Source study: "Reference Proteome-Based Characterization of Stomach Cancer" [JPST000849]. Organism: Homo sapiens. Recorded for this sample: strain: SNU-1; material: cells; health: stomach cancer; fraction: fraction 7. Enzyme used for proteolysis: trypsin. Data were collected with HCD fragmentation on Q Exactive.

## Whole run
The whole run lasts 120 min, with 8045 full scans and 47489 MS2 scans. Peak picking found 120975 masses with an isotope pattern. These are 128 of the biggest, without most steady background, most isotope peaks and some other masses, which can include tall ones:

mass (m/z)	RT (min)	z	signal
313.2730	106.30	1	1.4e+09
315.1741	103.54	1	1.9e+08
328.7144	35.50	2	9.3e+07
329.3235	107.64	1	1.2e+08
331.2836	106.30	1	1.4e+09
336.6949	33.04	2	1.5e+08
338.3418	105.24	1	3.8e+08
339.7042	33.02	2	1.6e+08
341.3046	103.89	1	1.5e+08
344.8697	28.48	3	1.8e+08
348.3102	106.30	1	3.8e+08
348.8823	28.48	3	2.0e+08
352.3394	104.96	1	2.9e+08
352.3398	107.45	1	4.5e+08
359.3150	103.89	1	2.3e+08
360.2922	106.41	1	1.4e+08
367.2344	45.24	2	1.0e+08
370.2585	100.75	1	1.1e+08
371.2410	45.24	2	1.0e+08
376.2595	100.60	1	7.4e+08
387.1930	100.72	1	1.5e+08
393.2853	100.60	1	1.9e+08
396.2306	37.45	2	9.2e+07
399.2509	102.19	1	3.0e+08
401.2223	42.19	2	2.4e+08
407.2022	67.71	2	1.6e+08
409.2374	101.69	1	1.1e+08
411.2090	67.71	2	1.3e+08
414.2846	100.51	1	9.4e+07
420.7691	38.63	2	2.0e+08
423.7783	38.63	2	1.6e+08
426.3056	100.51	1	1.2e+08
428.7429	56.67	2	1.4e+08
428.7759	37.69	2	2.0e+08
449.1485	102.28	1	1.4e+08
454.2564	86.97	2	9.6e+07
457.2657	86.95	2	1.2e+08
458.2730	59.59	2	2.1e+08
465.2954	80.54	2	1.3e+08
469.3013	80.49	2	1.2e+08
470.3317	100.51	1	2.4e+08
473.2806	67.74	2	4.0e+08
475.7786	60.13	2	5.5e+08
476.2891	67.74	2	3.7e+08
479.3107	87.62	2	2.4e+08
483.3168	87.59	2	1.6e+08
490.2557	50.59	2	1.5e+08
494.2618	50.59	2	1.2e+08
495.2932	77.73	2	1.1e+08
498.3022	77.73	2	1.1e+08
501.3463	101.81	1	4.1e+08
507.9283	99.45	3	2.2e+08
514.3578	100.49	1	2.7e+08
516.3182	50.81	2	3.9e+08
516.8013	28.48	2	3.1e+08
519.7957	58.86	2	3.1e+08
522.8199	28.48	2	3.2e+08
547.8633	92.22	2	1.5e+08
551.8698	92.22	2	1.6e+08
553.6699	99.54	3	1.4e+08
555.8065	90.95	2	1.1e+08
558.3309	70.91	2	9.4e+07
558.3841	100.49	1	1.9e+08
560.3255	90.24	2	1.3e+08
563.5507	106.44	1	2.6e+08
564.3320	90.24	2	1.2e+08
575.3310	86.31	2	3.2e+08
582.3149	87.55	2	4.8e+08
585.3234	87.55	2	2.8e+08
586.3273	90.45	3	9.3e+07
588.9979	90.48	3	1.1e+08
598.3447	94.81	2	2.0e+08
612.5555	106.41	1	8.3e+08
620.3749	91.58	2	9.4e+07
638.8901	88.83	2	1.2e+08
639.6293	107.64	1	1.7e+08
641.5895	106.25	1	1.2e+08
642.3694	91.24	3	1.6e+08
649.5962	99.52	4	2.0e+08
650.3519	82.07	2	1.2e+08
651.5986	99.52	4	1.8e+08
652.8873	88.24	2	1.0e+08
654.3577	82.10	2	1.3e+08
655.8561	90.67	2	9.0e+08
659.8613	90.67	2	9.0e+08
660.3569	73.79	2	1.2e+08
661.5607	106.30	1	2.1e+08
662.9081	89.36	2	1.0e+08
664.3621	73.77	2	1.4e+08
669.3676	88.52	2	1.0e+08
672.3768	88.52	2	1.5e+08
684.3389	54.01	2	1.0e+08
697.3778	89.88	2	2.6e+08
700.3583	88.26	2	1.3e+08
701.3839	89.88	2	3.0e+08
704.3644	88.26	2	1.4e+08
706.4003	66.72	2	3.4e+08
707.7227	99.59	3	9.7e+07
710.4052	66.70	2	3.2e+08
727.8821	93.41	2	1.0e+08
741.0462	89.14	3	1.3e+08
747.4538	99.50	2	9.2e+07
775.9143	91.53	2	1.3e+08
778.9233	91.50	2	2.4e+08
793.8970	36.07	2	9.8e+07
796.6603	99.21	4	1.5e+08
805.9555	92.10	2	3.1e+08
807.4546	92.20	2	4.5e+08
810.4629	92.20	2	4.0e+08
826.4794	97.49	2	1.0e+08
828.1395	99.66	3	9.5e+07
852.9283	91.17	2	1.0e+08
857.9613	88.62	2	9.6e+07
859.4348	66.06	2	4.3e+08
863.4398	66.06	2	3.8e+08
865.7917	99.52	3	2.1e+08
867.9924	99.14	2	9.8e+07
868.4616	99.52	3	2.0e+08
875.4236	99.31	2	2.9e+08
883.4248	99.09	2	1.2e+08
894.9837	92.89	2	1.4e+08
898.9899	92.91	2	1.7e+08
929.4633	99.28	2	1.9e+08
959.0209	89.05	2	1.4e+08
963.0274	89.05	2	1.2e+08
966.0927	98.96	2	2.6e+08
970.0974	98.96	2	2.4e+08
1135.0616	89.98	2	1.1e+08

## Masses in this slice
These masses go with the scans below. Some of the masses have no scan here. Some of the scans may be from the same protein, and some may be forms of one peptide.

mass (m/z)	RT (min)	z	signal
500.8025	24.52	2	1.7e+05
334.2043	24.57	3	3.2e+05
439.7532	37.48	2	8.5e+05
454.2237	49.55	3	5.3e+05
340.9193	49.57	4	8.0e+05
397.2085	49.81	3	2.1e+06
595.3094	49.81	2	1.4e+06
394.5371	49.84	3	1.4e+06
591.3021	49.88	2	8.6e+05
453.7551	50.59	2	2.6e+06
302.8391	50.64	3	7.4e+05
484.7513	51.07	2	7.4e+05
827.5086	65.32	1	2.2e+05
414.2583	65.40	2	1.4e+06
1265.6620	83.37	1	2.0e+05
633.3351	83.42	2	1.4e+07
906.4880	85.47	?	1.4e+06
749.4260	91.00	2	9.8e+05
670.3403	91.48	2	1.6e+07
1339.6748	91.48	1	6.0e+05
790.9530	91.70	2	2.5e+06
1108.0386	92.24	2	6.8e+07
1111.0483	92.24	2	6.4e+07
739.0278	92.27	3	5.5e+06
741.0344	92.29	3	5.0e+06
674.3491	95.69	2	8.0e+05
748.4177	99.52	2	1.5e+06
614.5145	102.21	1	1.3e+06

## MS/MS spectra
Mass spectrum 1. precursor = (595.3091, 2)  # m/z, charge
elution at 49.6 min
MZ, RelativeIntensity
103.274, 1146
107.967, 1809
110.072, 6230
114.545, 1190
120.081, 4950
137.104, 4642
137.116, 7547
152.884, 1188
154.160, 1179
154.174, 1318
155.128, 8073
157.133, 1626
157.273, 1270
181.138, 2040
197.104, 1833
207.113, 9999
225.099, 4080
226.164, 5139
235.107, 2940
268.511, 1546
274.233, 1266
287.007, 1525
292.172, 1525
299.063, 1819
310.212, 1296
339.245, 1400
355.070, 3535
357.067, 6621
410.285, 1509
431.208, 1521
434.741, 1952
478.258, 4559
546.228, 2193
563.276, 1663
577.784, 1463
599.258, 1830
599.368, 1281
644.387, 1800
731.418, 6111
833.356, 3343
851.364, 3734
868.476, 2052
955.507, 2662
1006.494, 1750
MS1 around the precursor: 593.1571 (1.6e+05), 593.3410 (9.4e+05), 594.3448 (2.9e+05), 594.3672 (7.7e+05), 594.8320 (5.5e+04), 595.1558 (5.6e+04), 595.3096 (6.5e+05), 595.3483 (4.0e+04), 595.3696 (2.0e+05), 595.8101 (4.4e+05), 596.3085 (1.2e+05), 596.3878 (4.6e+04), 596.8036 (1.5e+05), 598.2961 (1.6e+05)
First choice: SFSHSFSALAK[+8.0142] [99%]
Assignments: 155.128 y1+, 226.164 y2+, 339.245 y3+, 410.285 y4+, 644.387 y6+, 731.418 y7+, 868.476 y8+, 434.741 y8++, 955.507 y9+, 478.258 y9++, 235.107 b2+, 546.228 b5+, 851.364 b8+, 137.116 y1-H2O+, 833.356 b8-H2O+, 207.113 a2+, 197.104 SH-CO internal, 225.099 SH internal, 110.072 imm H, 120.081 imm F

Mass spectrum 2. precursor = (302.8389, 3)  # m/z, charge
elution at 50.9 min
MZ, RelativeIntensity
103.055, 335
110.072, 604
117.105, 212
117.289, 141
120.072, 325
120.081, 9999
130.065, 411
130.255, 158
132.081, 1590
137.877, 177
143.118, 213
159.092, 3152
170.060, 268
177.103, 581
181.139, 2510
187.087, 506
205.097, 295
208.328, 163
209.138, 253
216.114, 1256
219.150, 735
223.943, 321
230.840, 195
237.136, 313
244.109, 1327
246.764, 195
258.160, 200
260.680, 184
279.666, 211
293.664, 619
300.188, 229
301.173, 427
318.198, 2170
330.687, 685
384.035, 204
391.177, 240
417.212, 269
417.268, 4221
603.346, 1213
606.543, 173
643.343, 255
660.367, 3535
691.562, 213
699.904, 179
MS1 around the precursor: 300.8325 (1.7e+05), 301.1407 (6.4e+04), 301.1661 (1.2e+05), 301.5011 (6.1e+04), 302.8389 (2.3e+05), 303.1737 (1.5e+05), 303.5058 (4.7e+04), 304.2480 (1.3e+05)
First choice: VFGWVHR[+6.0201] [99%]
Assignments: 181.139 y1+, 318.198 y2+, 417.268 y3+, 209.138 y3++, 603.346 y4+, 660.367 y5+, 330.687 y5++, 300.188 y2-H2O+, 301.173 y2-NH3+, 293.664 y4-NH3++, 643.343 y5-NH3+, 219.150 a2+, 177.103 FG-CO internal, 205.097 FG internal, 216.114 GW-CO internal, 237.136 VH internal, 244.109 GW internal, 391.177 FGW internal, 110.072 imm H, 120.081 imm F, 159.092 imm W

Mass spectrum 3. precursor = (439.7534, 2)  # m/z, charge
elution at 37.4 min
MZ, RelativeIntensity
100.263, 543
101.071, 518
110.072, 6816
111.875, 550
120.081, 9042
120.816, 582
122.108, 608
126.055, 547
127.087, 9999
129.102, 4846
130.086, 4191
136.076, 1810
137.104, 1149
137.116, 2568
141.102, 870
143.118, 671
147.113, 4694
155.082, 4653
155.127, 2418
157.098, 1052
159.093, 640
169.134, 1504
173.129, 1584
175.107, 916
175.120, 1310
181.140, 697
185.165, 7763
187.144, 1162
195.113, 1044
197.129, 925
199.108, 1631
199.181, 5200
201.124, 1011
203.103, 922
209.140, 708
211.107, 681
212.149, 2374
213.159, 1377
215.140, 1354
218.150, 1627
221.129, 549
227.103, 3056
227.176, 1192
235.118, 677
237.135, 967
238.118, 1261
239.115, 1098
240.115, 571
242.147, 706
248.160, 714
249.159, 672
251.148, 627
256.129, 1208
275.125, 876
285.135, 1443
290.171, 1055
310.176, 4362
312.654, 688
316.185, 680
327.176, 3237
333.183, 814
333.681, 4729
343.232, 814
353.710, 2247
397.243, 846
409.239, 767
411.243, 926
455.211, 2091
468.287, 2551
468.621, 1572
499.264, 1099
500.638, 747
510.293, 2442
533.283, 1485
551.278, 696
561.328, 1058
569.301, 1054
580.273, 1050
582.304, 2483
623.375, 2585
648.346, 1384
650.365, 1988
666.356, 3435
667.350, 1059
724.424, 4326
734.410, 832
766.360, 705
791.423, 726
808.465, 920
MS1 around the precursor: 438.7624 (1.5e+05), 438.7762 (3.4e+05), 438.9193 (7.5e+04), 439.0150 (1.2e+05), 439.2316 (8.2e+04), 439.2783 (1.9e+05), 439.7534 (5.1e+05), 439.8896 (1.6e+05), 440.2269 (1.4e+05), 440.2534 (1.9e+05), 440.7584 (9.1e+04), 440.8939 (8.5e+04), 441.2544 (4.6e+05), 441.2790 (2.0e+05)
First choice: GPTLTVYK [99%]
Assignments: 147.113 y1+, 310.176 y2+, 510.293 y4+, 623.375 y5+, 724.424 y6+, 411.243 y7++, 155.082 b2+, 256.129 b3+, 129.102 y1-H2O+, 130.086 y1-NH3+, 353.710 y6-H2O++, 238.118 b3-H2O+, 127.087 a2+, 316.185 TLT internal, 136.076 imm Y

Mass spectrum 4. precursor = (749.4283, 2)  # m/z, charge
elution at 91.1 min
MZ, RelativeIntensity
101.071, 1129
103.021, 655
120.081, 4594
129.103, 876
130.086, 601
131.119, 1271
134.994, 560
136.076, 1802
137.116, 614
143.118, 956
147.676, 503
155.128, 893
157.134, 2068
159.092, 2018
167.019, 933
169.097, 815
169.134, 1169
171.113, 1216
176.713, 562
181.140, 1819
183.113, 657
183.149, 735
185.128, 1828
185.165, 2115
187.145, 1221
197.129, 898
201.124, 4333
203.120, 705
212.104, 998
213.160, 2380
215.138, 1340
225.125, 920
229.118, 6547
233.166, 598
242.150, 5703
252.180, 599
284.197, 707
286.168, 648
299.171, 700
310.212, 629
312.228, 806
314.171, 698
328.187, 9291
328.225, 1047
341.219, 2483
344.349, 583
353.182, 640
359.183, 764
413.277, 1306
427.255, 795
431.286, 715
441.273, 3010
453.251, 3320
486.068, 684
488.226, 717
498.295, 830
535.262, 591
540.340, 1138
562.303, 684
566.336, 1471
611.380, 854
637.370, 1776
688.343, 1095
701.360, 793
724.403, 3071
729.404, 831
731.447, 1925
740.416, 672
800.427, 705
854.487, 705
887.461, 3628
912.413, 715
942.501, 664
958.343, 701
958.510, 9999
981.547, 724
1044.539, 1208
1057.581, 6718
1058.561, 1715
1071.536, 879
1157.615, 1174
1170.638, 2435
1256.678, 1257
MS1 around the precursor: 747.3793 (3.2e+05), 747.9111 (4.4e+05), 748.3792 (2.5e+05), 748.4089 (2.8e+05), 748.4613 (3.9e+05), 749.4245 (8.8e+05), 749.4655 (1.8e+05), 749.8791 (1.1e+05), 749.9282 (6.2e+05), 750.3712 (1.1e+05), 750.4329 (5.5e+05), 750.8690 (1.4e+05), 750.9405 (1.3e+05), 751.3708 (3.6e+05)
First choice: DIVLVAYSALGSQR[+6.0201] [90%]
Assignments: 181.140 y1+, 453.251 y4+, 566.336 y5+, 637.370 y6+, 724.403 y7+, 887.461 y8+, 958.510 y9+, 1057.581 y10+, 1170.638 y11+, 229.118 b2+, 328.187 b3+, 441.273 b4+, 540.340 b5+, 611.380 b6+, 201.124 a2+, 413.277 a4+, 740.416 precursor-H2O++, 143.118 VA-CO internal, 157.134 AL-CO internal, 171.113 VA internal, 185.128 AL internal, 185.165 IV-CO internal, 213.160 IV internal, 242.150 ALG internal, 284.197 LVA internal, 312.228 VLV internal, 101.071 imm Q, 136.076 imm Y

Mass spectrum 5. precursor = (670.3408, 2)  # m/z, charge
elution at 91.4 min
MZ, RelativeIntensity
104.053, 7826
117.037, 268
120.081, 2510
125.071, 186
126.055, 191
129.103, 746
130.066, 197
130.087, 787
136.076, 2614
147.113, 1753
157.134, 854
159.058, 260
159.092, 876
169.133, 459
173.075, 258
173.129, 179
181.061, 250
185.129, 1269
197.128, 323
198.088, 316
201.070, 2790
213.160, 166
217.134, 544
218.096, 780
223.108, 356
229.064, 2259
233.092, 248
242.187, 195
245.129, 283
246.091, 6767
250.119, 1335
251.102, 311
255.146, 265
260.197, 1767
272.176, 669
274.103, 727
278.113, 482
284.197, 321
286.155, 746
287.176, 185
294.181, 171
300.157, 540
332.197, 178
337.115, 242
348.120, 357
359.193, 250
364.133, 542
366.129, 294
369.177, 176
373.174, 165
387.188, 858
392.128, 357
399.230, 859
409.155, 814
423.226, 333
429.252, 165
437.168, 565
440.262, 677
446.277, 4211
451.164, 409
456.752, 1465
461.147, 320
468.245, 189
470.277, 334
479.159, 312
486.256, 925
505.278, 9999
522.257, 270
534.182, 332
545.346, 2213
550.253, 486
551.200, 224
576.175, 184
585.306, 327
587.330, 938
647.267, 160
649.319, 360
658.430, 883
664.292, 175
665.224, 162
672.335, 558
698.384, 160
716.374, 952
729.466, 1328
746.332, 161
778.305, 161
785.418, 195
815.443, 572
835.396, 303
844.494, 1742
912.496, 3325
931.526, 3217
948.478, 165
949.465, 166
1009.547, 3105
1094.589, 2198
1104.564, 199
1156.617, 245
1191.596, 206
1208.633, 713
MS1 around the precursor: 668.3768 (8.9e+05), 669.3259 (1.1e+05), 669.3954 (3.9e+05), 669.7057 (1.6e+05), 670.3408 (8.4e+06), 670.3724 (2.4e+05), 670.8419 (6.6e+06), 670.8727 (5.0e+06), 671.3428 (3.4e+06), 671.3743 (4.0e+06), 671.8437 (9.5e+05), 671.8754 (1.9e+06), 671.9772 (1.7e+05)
First choice: MNYSDAIVWLK [99%]
Assignments: 147.113 y1+, 260.197 y2+, 446.277 y3+, 545.346 y4+, 658.430 y5+, 729.466 y6+, 844.494 y7+, 931.526 y8+, 1094.589 y9+, 1208.633 y10+, 246.091 b2+, 409.155 b3+, 129.103 y1-H2O+, 130.087 y1-NH3+, 242.187 y2-H2O+, 429.252 y3-NH3+, 1191.596 y10-NH3+, 229.064 b2-NH3+, 392.128 b3-NH3+, 479.159 b4-NH3+, 665.224 b6-NH3+, 778.305 b7-NH3+, 218.096 a2+, 157.134 AI-CO internal, 185.129 AI internal, 213.160 IV internal, 223.108 YS-CO internal, 233.092 YS-H2O internal, 250.119 NY-CO internal, 251.102 YS internal, 274.103 SDA internal, 278.113 NY internal, 284.197 AIV internal, 286.155 VW internal, 300.157 DAI internal, 348.120 YSD-H2O internal, 366.129 YSD internal, 387.188 SDAI internal, 437.168 YSDA internal, 470.277 AIVW internal, 104.053 imm M, 136.076 imm Y, 159.092 imm W

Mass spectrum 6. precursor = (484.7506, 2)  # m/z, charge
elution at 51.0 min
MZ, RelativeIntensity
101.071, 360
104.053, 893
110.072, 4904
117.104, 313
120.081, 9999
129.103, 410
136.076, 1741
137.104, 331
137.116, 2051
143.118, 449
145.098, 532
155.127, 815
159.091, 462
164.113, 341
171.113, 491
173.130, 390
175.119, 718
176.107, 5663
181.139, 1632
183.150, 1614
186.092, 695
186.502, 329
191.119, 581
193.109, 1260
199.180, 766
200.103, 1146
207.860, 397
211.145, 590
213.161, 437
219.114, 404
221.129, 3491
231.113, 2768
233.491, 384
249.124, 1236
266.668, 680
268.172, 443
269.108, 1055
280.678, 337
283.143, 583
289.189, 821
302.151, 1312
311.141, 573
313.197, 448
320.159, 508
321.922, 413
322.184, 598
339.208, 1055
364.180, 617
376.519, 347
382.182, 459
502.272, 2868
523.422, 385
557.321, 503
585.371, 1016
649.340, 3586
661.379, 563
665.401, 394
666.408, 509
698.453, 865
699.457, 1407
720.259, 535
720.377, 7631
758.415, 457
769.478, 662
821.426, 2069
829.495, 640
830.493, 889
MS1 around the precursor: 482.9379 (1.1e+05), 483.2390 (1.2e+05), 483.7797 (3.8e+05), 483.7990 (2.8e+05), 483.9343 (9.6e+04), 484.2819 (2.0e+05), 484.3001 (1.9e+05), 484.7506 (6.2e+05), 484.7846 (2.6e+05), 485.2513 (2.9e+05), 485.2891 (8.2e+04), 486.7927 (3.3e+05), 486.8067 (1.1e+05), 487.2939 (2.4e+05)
First choice: FTAFYASR[+6.0201] [99%]
Assignments: 181.139 y1+, 268.172 y2+, 339.208 y3+, 502.272 y4+, 649.340 y5+, 720.377 y6+, 821.426 y7+, 249.124 b2+, 320.159 b3+, 164.113 y1-NH3+, 322.184 y3-NH3+, 231.113 b2-H2O+, 302.151 b3-H2O+, 221.129 a2+, 191.119 AF-CO internal, 219.114 AF internal, 283.143 FY-CO internal, 311.141 FY internal, 120.081 imm F, 136.076 imm Y

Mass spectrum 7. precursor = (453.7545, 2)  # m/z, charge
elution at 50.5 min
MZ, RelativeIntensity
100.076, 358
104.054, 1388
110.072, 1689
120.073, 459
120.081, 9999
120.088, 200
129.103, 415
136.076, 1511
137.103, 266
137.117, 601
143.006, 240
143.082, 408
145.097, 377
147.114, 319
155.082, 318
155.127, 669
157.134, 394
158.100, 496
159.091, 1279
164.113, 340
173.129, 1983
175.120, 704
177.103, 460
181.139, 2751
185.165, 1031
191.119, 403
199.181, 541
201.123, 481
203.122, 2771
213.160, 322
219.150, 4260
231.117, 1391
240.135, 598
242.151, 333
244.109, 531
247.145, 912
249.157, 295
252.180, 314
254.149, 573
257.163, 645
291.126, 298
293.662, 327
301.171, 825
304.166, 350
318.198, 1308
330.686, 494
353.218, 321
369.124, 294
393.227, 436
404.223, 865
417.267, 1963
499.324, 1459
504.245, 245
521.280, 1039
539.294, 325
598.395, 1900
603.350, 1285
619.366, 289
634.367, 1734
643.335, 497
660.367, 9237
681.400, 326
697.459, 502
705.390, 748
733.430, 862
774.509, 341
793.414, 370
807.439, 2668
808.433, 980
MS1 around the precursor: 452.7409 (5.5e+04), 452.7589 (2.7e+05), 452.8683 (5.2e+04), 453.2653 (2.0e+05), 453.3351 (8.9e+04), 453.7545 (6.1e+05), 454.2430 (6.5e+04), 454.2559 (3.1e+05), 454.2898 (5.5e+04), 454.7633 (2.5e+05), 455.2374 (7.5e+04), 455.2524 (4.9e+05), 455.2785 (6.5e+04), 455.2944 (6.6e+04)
The same neutral mass as scan 2, in a different charge state and at about the same time. Shared peaks include scan 2's y1+, y2+, y3+, y4+, y5+ and y5++.
First choice: VFGWVHR[+6.0201] [99%]
Assignments: 181.139 y1+, 318.198 y2+, 417.267 y3+, 603.350 y4+, 660.367 y5+, 330.686 y5++, 807.439 y6+, 404.223 y6++, 247.145 b2+, 304.166 b3+, 164.113 y1-NH3+, 301.171 y2-NH3+, 293.662 y4-NH3++, 643.335 y5-NH3+, 219.150 a2+, 244.109 GW internal, 110.072 imm H, 120.081 imm F, 159.091 imm W

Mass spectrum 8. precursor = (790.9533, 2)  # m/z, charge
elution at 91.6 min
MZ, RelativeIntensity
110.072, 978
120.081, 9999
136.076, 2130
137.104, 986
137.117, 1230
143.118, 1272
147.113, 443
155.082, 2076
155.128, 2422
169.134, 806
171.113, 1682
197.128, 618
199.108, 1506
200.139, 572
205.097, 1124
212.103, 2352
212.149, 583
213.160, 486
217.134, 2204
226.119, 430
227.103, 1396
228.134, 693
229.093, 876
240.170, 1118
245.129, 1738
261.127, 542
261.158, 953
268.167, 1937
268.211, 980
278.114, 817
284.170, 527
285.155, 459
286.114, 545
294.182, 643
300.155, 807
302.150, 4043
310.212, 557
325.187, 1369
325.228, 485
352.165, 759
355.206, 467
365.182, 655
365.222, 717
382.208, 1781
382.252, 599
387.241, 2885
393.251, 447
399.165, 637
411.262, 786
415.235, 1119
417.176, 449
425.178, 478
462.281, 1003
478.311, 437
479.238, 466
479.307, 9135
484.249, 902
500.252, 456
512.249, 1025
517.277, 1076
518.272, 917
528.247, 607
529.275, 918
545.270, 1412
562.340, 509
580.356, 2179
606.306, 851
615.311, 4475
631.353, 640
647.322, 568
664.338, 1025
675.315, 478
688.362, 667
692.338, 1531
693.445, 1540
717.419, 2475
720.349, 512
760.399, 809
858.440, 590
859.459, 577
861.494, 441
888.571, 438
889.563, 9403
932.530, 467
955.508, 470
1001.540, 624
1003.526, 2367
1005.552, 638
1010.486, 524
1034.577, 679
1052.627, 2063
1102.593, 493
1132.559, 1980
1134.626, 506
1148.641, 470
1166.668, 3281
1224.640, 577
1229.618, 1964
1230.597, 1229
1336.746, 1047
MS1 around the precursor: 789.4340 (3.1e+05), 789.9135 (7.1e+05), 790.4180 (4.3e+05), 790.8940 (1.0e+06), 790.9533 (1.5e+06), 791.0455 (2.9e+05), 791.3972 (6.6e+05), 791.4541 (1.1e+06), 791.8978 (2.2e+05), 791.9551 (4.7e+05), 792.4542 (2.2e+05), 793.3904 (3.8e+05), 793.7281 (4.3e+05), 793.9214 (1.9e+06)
First choice: FPGINYPVLTPNLK[+8.0142] [99%]
Assignments: 155.128 y1+, 268.211 y2+, 382.252 y3+, 479.307 y4+, 580.356 y5+, 693.445 y6+, 889.563 y8+, 1052.627 y9+, 1166.668 y10+, 717.419 y13++, 245.129 b2+, 302.150 b3+, 415.235 b4+, 529.275 b5+, 692.338 b6+, 1001.540 b9+, 1102.593 b10+, 137.117 y1-H2O+, 365.222 y3-NH3+, 462.281 y4-NH3+, 562.340 y5-H2O+, 1148.641 y10-H2O+, 512.249 b5-NH3+, 675.315 b6-NH3+, 217.134 a2+, 387.241 a4+, 143.118 GI-CO internal, 155.082 PG internal, 169.134 PV-CO internal, 171.113 GI internal, 197.128 PV internal, 199.108 TP internal, 200.139 IN-CO internal, 212.103 PN internal, 213.160 VL internal, 228.134 IN internal, 268.167 PGI internal, 278.114 NY internal, 285.155 GIN internal, 310.212 PVL internal, 325.187 PNL internal, 382.208 PGIN internal, 411.262 PVLT internal, 545.270 PGINY internal, 120.081 imm F, 136.076 imm Y

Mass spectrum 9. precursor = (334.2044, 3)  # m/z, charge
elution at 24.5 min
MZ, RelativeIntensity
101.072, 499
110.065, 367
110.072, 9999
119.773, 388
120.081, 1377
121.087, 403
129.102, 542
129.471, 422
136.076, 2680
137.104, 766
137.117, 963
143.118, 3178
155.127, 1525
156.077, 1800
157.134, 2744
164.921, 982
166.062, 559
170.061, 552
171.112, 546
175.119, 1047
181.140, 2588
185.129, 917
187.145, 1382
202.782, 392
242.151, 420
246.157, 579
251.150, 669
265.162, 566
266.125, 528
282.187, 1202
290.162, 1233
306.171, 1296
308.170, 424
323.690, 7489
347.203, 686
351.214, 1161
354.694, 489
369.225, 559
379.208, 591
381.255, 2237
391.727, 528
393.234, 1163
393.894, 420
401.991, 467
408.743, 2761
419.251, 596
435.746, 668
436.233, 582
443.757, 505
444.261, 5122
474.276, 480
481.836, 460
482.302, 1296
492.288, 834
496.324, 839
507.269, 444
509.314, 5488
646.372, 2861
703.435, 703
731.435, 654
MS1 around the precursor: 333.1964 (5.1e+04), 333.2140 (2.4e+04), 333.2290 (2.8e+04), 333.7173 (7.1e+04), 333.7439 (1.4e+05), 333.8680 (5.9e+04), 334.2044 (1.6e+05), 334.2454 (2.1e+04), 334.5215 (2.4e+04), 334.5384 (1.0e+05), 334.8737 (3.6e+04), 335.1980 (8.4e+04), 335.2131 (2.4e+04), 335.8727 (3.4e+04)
First choice: LAGLHQVTR[+6.0201] [99%]
Assignments: 181.140 y1+, 282.187 y2+, 381.255 y3+, 509.314 y4+, 646.372 y5+, 323.690 y5++, 408.743 y7++, 444.261 y8++, 185.129 b2+, 242.151 b3+, 265.162 y2-NH3+, 246.157 y4-H2O++, 435.746 y8-NH3++, 157.134 a2+, 143.118 GL-CO internal, 171.112 GL internal, 251.150 LH internal, 266.125 HQ internal, 308.170 GLH internal, 379.208 LHQ internal, 436.233 GLHQ internal, 101.072 imm Q, 110.072 imm H

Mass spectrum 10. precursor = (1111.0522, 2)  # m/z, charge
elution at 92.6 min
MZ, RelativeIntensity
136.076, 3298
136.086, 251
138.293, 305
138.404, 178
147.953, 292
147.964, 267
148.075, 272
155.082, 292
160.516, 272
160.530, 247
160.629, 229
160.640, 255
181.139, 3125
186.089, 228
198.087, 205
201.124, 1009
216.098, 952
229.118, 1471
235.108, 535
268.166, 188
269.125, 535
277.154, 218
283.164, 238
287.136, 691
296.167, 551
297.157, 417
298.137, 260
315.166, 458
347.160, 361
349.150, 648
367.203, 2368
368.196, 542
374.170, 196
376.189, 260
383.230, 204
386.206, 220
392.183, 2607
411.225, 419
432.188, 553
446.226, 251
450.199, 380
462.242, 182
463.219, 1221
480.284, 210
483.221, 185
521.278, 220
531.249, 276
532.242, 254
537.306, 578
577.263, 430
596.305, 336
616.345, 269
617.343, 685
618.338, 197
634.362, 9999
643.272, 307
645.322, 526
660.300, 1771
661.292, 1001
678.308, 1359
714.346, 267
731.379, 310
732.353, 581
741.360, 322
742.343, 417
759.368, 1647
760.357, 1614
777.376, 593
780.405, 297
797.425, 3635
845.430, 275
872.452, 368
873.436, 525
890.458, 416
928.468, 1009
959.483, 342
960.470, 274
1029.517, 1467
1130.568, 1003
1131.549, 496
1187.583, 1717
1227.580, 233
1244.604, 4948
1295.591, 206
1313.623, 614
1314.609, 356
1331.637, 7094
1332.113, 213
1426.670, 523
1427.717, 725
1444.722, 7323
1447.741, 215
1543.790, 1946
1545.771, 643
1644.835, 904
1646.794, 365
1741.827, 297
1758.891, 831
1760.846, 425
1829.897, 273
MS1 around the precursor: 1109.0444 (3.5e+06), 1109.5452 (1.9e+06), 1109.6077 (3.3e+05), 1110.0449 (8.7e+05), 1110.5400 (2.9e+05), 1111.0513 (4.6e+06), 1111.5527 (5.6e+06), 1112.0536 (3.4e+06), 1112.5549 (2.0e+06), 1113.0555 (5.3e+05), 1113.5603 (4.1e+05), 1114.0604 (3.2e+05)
First choice: DLYANTVLSGGTTMYPGIADR[+6.0201] [99%]
Assignments: 181.139 y1+, 296.167 y2+, 367.203 y3+, 480.284 y4+, 537.306 y5+, 634.362 y6+, 797.425 y7+, 928.468 y8+, 1029.517 y9+, 1130.568 y10+, 1187.583 y11+, 1244.604 y12+, 1331.637 y13+, 1444.722 y14+, 1543.790 y15+, 1644.835 y16+, 1758.891 y17+, 229.118 b2+, 392.183 b3+, 463.219 b4+, 577.263 b5+, 678.308 b6+, 777.376 b7+, 890.458 b8+, 616.345 y6-H2O+, 780.405 y7-NH3+, 1227.580 y12-NH3+, 1313.623 y13-H2O+, 1314.609 y13-NH3+, 714.346 y14-NH3++, 374.170 b3-H2O+, 660.300 b6-H2O+, 759.368 b7-H2O+, 760.357 b7-NH3+, 872.452 b8-H2O+, 873.436 b8-NH3+, 959.483 b9-H2O+, 960.470 b9-NH3+, 201.124 a2+, 155.082 PG internal, 186.089 AN internal, 198.087 NT-H2O internal, 216.098 NT internal, 235.108 YA internal, 268.166 PGI internal, 269.125 ANT-H2O internal, 277.154 LY internal, 287.136 ANT internal, 297.157 NTV-H2O internal, 315.166 NTV internal, 349.150 YAN internal, 386.206 ANTV internal, 450.199 YANT internal, 136.076 imm Y

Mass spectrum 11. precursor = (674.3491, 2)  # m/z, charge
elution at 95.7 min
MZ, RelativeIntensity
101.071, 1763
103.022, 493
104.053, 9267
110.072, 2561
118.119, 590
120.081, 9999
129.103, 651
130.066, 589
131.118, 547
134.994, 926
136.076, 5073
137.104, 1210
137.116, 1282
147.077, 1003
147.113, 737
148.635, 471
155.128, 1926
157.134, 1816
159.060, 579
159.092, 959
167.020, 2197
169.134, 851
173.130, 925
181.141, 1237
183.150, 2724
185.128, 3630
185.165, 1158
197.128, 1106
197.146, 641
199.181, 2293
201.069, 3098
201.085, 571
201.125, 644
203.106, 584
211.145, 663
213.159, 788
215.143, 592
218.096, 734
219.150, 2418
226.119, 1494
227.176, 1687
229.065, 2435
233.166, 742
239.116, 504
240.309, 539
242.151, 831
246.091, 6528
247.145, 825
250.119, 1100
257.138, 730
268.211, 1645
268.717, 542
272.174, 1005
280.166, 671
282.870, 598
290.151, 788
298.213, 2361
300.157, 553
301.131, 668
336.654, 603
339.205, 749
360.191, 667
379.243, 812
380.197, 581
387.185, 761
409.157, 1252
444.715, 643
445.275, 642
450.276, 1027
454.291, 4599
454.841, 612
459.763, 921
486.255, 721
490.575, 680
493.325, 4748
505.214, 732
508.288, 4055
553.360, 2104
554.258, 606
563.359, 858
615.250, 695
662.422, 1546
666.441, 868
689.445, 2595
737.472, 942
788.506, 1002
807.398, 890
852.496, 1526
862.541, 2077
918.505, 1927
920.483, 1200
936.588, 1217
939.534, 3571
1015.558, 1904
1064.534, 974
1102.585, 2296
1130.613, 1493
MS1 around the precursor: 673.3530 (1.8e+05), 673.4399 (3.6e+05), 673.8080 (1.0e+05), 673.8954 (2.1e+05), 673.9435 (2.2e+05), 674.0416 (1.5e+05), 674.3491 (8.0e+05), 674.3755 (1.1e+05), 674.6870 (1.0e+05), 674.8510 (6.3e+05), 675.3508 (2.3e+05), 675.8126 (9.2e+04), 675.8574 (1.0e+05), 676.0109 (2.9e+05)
Against scan 5, this peptide measures about 8.02 Da heavier. The peaks in common include that scan's b2+ and b3+. Moved by the same mass: scan 5's y1+ to 155.128, y2+ to 268.211, y3+ to 454.291, y4+ to 553.360, y5+ to 666.441.
First choice: MNYSDAIVWLK[+8.0142] [99%]
Assignments: 155.128 y1+, 268.211 y2+, 454.291 y3+, 553.360 y4+, 666.441 y5+, 737.472 y6+, 852.496 y7+, 939.534 y8+, 1102.585 y9+, 246.091 b2+, 409.157 b3+, 137.116 y1-H2O+, 229.065 b2-NH3+, 218.096 a2+, 300.157 DAI internal, 387.185 SDAI internal, 104.053 imm M, 136.076 imm Y, 159.092 imm W

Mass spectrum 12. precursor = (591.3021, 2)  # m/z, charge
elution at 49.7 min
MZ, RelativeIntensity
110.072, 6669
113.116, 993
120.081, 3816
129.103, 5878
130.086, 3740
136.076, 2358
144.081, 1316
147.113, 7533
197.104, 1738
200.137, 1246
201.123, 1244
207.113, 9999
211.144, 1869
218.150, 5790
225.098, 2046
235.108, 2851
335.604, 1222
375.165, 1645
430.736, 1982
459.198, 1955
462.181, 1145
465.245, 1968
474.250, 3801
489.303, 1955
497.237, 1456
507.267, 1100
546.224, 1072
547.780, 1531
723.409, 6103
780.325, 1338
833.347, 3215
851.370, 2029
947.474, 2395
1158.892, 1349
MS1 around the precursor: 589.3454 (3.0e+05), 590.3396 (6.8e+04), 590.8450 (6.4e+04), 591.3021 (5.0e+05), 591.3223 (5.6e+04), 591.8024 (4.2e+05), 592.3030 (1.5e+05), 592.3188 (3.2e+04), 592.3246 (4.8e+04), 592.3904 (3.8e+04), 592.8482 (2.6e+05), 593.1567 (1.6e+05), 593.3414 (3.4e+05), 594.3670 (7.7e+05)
Relative to scan 1, the neutral mass is about 8.01 Da lighter. The peaks in common include scan 1's b2+, b5+ and b8+. Shifted by that mass, divided by the ion's charge: scan 1's y1+ to 147.113, y2+ to 218.150, y7+ to 723.409, y8++ to 430.736, y9++ to 474.250.
First choice: SFSHSFSALAK [99%]
Assignments: 147.113 y1+, 218.150 y2+, 489.303 y5+, 723.409 y7+, 430.736 y8++, 474.250 y9++, 547.780 y10++, 235.108 b2+, 459.198 b4+, 546.224 b5+, 780.325 b7+, 851.370 b8+, 129.103 y1-H2O+, 130.086 y1-NH3+, 200.137 y2-H2O+, 201.123 y2-NH3+, 465.245 y9-H2O++, 833.347 b8-H2O+, 207.113 a2+, 197.104 SH-CO internal, 225.098 SH internal, 110.072 imm H, 120.081 imm F

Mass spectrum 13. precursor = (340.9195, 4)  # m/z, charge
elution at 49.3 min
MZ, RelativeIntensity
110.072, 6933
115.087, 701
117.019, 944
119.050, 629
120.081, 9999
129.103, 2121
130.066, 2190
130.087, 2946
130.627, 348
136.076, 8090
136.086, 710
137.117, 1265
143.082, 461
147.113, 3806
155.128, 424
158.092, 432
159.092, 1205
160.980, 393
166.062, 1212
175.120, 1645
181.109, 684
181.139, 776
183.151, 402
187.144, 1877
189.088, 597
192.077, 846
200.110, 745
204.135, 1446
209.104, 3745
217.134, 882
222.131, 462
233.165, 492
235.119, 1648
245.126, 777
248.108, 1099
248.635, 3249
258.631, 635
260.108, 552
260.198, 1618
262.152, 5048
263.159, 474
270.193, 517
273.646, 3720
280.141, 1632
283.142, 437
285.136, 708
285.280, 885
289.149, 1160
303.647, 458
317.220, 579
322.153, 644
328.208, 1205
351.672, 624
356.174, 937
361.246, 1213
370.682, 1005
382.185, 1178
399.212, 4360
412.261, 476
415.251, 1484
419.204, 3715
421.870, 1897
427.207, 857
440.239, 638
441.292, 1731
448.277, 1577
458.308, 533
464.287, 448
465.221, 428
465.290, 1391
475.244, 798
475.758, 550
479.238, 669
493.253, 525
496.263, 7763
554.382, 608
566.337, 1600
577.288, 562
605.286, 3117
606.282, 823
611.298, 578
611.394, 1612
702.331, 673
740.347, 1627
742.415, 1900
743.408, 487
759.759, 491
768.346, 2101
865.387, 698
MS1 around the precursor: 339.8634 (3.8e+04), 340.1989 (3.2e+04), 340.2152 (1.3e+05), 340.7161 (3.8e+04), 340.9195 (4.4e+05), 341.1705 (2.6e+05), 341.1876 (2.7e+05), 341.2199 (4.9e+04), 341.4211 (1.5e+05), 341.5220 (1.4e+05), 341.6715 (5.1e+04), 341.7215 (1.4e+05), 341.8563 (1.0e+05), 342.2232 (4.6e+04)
First choice: PFRDWYPHSR [99%]
Assignments: 175.120 y1+, 262.152 y2+, 399.212 y3+, 200.110 y3++, 496.263 y4+, 248.635 y4++, 421.870 y9+++, 245.126 b2+, 258.631 b4++, 702.331 b5+, 351.672 b5++, 865.387 b6+, 158.092 y1-NH3+, 382.185 y3-NH3+, 479.238 y4-NH3+, 217.134 a2+, 235.119 PH internal, 322.153 PHS internal, 419.204 FRD internal, 605.286 FRDW internal, 110.072 imm H, 120.081 imm F, 136.076 imm Y, 159.092 imm W

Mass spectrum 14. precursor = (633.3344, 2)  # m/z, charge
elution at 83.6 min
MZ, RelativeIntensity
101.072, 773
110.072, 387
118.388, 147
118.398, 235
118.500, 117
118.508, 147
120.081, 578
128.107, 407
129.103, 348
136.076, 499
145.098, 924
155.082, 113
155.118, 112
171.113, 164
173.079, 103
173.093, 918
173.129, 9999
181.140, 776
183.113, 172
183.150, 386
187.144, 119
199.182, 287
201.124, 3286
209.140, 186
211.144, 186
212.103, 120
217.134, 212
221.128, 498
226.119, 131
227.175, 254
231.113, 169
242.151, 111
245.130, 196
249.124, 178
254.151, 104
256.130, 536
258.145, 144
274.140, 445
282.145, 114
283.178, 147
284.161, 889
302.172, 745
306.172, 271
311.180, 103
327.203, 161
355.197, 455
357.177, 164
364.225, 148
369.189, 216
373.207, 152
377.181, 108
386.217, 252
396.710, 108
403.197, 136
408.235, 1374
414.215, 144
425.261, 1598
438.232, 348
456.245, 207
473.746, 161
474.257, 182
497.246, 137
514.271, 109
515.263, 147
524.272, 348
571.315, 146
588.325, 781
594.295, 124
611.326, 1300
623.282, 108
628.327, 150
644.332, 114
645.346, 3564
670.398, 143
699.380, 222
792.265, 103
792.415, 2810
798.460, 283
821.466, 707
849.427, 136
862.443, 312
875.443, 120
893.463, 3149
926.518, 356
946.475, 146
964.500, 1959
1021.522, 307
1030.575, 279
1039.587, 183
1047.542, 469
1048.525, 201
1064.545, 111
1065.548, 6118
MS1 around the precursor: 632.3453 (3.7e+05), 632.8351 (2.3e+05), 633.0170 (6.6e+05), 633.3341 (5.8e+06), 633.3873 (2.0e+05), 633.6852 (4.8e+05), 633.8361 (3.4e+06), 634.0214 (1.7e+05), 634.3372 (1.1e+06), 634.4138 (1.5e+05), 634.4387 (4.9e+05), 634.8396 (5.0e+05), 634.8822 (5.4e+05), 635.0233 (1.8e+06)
First choice: TVTATFGYPFR[+6.0201] [99%]
Assignments: 181.140 y1+, 425.261 y3+, 588.325 y4+, 645.346 y5+, 792.415 y6+, 396.710 y6++, 893.463 y7+, 964.500 y8+, 1065.548 y9+, 201.124 b2+, 302.172 b3+, 373.207 b4+, 474.257 b5+, 311.180 y2-NH3+, 408.235 y3-NH3+, 438.232 y7-H2O++, 473.746 y8-H2O++, 1047.542 y9-H2O+, 1048.525 y9-NH3+, 524.272 y9-H2O++, 183.113 b2-H2O+, 284.161 b3-H2O+, 355.197 b4-H2O+, 456.245 b5-H2O+, 173.129 a2+, 145.098 TA-CO internal, 155.082 TA-H2O internal, 173.093 TA internal, 217.134 PF-CO internal, 221.128 TF-CO internal, 231.113 TF-H2O internal, 245.130 PF internal, 249.124 TF internal, 256.130 TAT-H2O internal, 274.140 TAT internal, 377.181 ATFG internal, 120.081 imm F, 136.076 imm Y

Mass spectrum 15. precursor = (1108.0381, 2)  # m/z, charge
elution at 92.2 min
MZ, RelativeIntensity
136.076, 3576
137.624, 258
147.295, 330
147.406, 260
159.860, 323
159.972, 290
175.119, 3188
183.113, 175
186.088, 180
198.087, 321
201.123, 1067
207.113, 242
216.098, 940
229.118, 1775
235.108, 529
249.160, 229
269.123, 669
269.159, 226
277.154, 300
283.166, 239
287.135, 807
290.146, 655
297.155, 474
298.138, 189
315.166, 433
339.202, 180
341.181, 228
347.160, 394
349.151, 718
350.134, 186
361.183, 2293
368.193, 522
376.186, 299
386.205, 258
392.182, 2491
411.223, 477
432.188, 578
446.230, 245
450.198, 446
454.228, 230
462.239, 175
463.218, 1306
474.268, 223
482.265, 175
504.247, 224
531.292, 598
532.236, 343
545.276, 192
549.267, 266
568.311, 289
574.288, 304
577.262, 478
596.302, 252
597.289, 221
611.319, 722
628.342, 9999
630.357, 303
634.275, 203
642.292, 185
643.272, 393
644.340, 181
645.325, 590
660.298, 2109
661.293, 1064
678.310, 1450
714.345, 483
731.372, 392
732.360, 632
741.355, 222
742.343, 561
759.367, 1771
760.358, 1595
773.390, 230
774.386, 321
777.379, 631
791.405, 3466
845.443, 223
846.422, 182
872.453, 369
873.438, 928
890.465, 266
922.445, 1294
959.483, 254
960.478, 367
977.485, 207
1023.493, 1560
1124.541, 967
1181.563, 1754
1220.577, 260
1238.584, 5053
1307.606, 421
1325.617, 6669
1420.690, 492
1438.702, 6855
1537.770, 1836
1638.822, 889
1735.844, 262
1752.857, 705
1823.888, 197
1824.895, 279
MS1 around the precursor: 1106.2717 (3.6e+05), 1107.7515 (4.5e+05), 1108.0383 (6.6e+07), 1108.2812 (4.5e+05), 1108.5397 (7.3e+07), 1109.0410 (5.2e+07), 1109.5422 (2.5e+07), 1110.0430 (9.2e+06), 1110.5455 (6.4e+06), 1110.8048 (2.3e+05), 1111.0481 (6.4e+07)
Compared with scan 10, this peptide measures about 6.03 Da lighter. Recurring here: that scan's b2+, b3+, b4+, b5+, b6+, b7+ and b8+. Shifted by that mass: that scan's y2+ to 290.146, y3+ to 361.183, y4+ to 474.268, y6+ to 628.342, y7+ to 791.405.
First choice: DLYANTVLSGGTTMYPGIADR [99%]
Assignments: 175.119 y1+, 290.146 y2+, 361.183 y3+, 474.268 y4+, 531.292 y5+, 628.342 y6+, 791.405 y7+, 922.445 y8+, 1023.493 y9+, 1124.541 y10+, 1181.563 y11+, 1238.584 y12+, 1325.617 y13+, 1438.702 y14+, 1537.770 y15+, 1638.822 y16+, 1752.857 y17+, 1823.888 y18+, 229.118 b2+, 392.182 b3+, 463.218 b4+, 577.262 b5+, 678.310 b6+, 777.379 b7+, 890.465 b8+, 611.319 y6-NH3+, 773.390 y7-H2O+, 774.386 y7-NH3+, 1220.577 y12-H2O+, 1307.606 y13-H2O+, 1420.690 y14-H2O+, 1735.844 y17-NH3+, 660.298 b6-H2O+, 759.367 b7-H2O+, 760.358 b7-NH3+, 872.453 b8-H2O+, 873.438 b8-NH3+, 959.483 b9-H2O+, 201.123 a2+, 549.267 a5+, 186.088 AN internal, 198.087 NT-H2O internal, 207.113 YA-CO internal, 216.098 NT internal, 235.108 YA internal, 249.160 LY-CO internal, 269.123 ANT-H2O internal, 277.154 LY internal, 287.135 ANT internal, 297.155 NTV-H2O internal, 315.166 NTV internal, 339.202 PGIA internal, 349.151 YAN internal, 386.205 ANTV internal, 450.198 YANT internal, 454.228 PGIAD internal, 136.076 imm Y, 1824.895 y18+ isotope

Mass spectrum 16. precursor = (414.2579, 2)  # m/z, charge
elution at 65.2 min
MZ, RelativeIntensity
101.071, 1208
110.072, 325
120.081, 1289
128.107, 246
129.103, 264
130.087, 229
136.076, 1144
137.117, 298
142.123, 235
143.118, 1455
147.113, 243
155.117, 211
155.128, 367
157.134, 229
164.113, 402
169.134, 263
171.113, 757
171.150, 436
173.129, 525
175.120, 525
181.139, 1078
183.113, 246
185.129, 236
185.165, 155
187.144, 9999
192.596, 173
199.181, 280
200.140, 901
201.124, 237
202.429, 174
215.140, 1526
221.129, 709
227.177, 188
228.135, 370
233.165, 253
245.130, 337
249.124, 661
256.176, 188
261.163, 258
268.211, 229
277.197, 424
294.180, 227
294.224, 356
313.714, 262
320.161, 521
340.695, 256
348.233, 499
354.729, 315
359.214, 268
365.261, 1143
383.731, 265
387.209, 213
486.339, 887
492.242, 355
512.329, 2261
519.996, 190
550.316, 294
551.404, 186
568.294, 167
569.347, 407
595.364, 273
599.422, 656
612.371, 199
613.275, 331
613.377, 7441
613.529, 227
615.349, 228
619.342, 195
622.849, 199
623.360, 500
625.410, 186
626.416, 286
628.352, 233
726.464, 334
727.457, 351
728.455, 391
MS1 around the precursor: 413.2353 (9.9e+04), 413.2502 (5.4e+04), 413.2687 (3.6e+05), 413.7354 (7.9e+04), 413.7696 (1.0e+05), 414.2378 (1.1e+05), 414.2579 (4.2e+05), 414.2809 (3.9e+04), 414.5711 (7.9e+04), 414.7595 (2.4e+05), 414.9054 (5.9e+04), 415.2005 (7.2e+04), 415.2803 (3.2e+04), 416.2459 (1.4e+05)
First choice: TLTFALR[+6.0201] [99%]
Assignments: 181.139 y1+, 294.224 y2+, 365.261 y3+, 512.329 y4+, 613.377 y5+, 726.464 y6+, 215.140 b2+, 164.113 y1-NH3+, 277.197 y2-NH3+, 348.233 y3-NH3+, 595.364 y5-H2O+, 354.729 y6-H2O++, 187.144 a2+, 157.134 AL-CO internal, 185.129 AL internal, 221.129 TF-CO internal, 249.124 TF internal, 320.161 TFA internal, 120.081 imm F

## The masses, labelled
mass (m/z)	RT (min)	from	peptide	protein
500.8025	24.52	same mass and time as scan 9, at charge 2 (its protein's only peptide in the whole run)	LAGLHQVTR[+6.0201]	RPP25 (rests on one peptide)
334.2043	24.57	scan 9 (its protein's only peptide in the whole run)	LAGLHQVTR[+6.0201]	RPP25 (rests on one peptide)
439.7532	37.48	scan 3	GPTLTVYK	CUL1
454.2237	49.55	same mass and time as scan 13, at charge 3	PFRDWYPHSR	HSPB1
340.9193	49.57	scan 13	PFRDWYPHSR	HSPB1
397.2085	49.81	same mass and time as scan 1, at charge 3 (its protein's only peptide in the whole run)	SFSHSFSALAK[+8.0142]	NCBP1 (rests on one peptide)
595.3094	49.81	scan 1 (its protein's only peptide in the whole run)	SFSHSFSALAK[+8.0142]	NCBP1 (rests on one peptide)
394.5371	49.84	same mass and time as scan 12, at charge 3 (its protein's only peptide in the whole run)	SFSHSFSALAK	NCBP1 (rests on one peptide)
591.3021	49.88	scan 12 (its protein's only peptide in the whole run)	SFSHSFSALAK	NCBP1 (rests on one peptide)
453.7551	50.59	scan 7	VFGWVHR[+6.0201]	NARS1
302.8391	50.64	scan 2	VFGWVHR[+6.0201]	NARS1
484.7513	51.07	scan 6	FTAFYASR[+6.0201]	CUL1
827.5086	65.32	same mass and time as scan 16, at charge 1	TLTFALR[+6.0201]	DCPS
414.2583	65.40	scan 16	TLTFALR[+6.0201]	DCPS
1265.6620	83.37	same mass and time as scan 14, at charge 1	TVTATFGYPFR[+6.0201]	SYPL1
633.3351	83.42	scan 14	TVTATFGYPFR[+6.0201]	SYPL1
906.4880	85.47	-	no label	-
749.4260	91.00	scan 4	DIVLVAYSALGSQR[+6.0201]	AKR1C3 (or a close relative)
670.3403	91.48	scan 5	MNYSDAIVWLK	NARS1
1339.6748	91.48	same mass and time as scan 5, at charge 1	MNYSDAIVWLK	NARS1
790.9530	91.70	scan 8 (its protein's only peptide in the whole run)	FPGINYPVLTPNLK[+8.0142]	HMGCL (rests on one peptide)
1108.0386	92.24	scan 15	DLYANTVLSGGTTMYPGIADR	ACTG1 (or a close relative)
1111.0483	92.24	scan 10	DLYANTVLSGGTTMYPGIADR[+6.0201]	ACTG1 (or a close relative)
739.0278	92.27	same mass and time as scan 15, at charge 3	DLYANTVLSGGTTMYPGIADR	ACTG1 (or a close relative)
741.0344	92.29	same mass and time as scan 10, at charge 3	DLYANTVLSGGTTMYPGIADR[+6.0201]	ACTG1 (or a close relative)
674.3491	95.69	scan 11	MNYSDAIVWLK[+8.0142]	NARS1
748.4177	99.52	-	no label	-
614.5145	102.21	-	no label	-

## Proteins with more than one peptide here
- Scans 2, 5, 7 and 11: 2 peptides of Asparagine--tRNA ligase, cytoplasmic (NARS1, O43776). These scans cover residues 130-136 and 391-401 of its 548 residues.
- Scans 3 and 6: 2 peptides of Cullin-1 (CUL1, Q13616). These scans cover residues 222-229 and 566-573 of its 776 residues.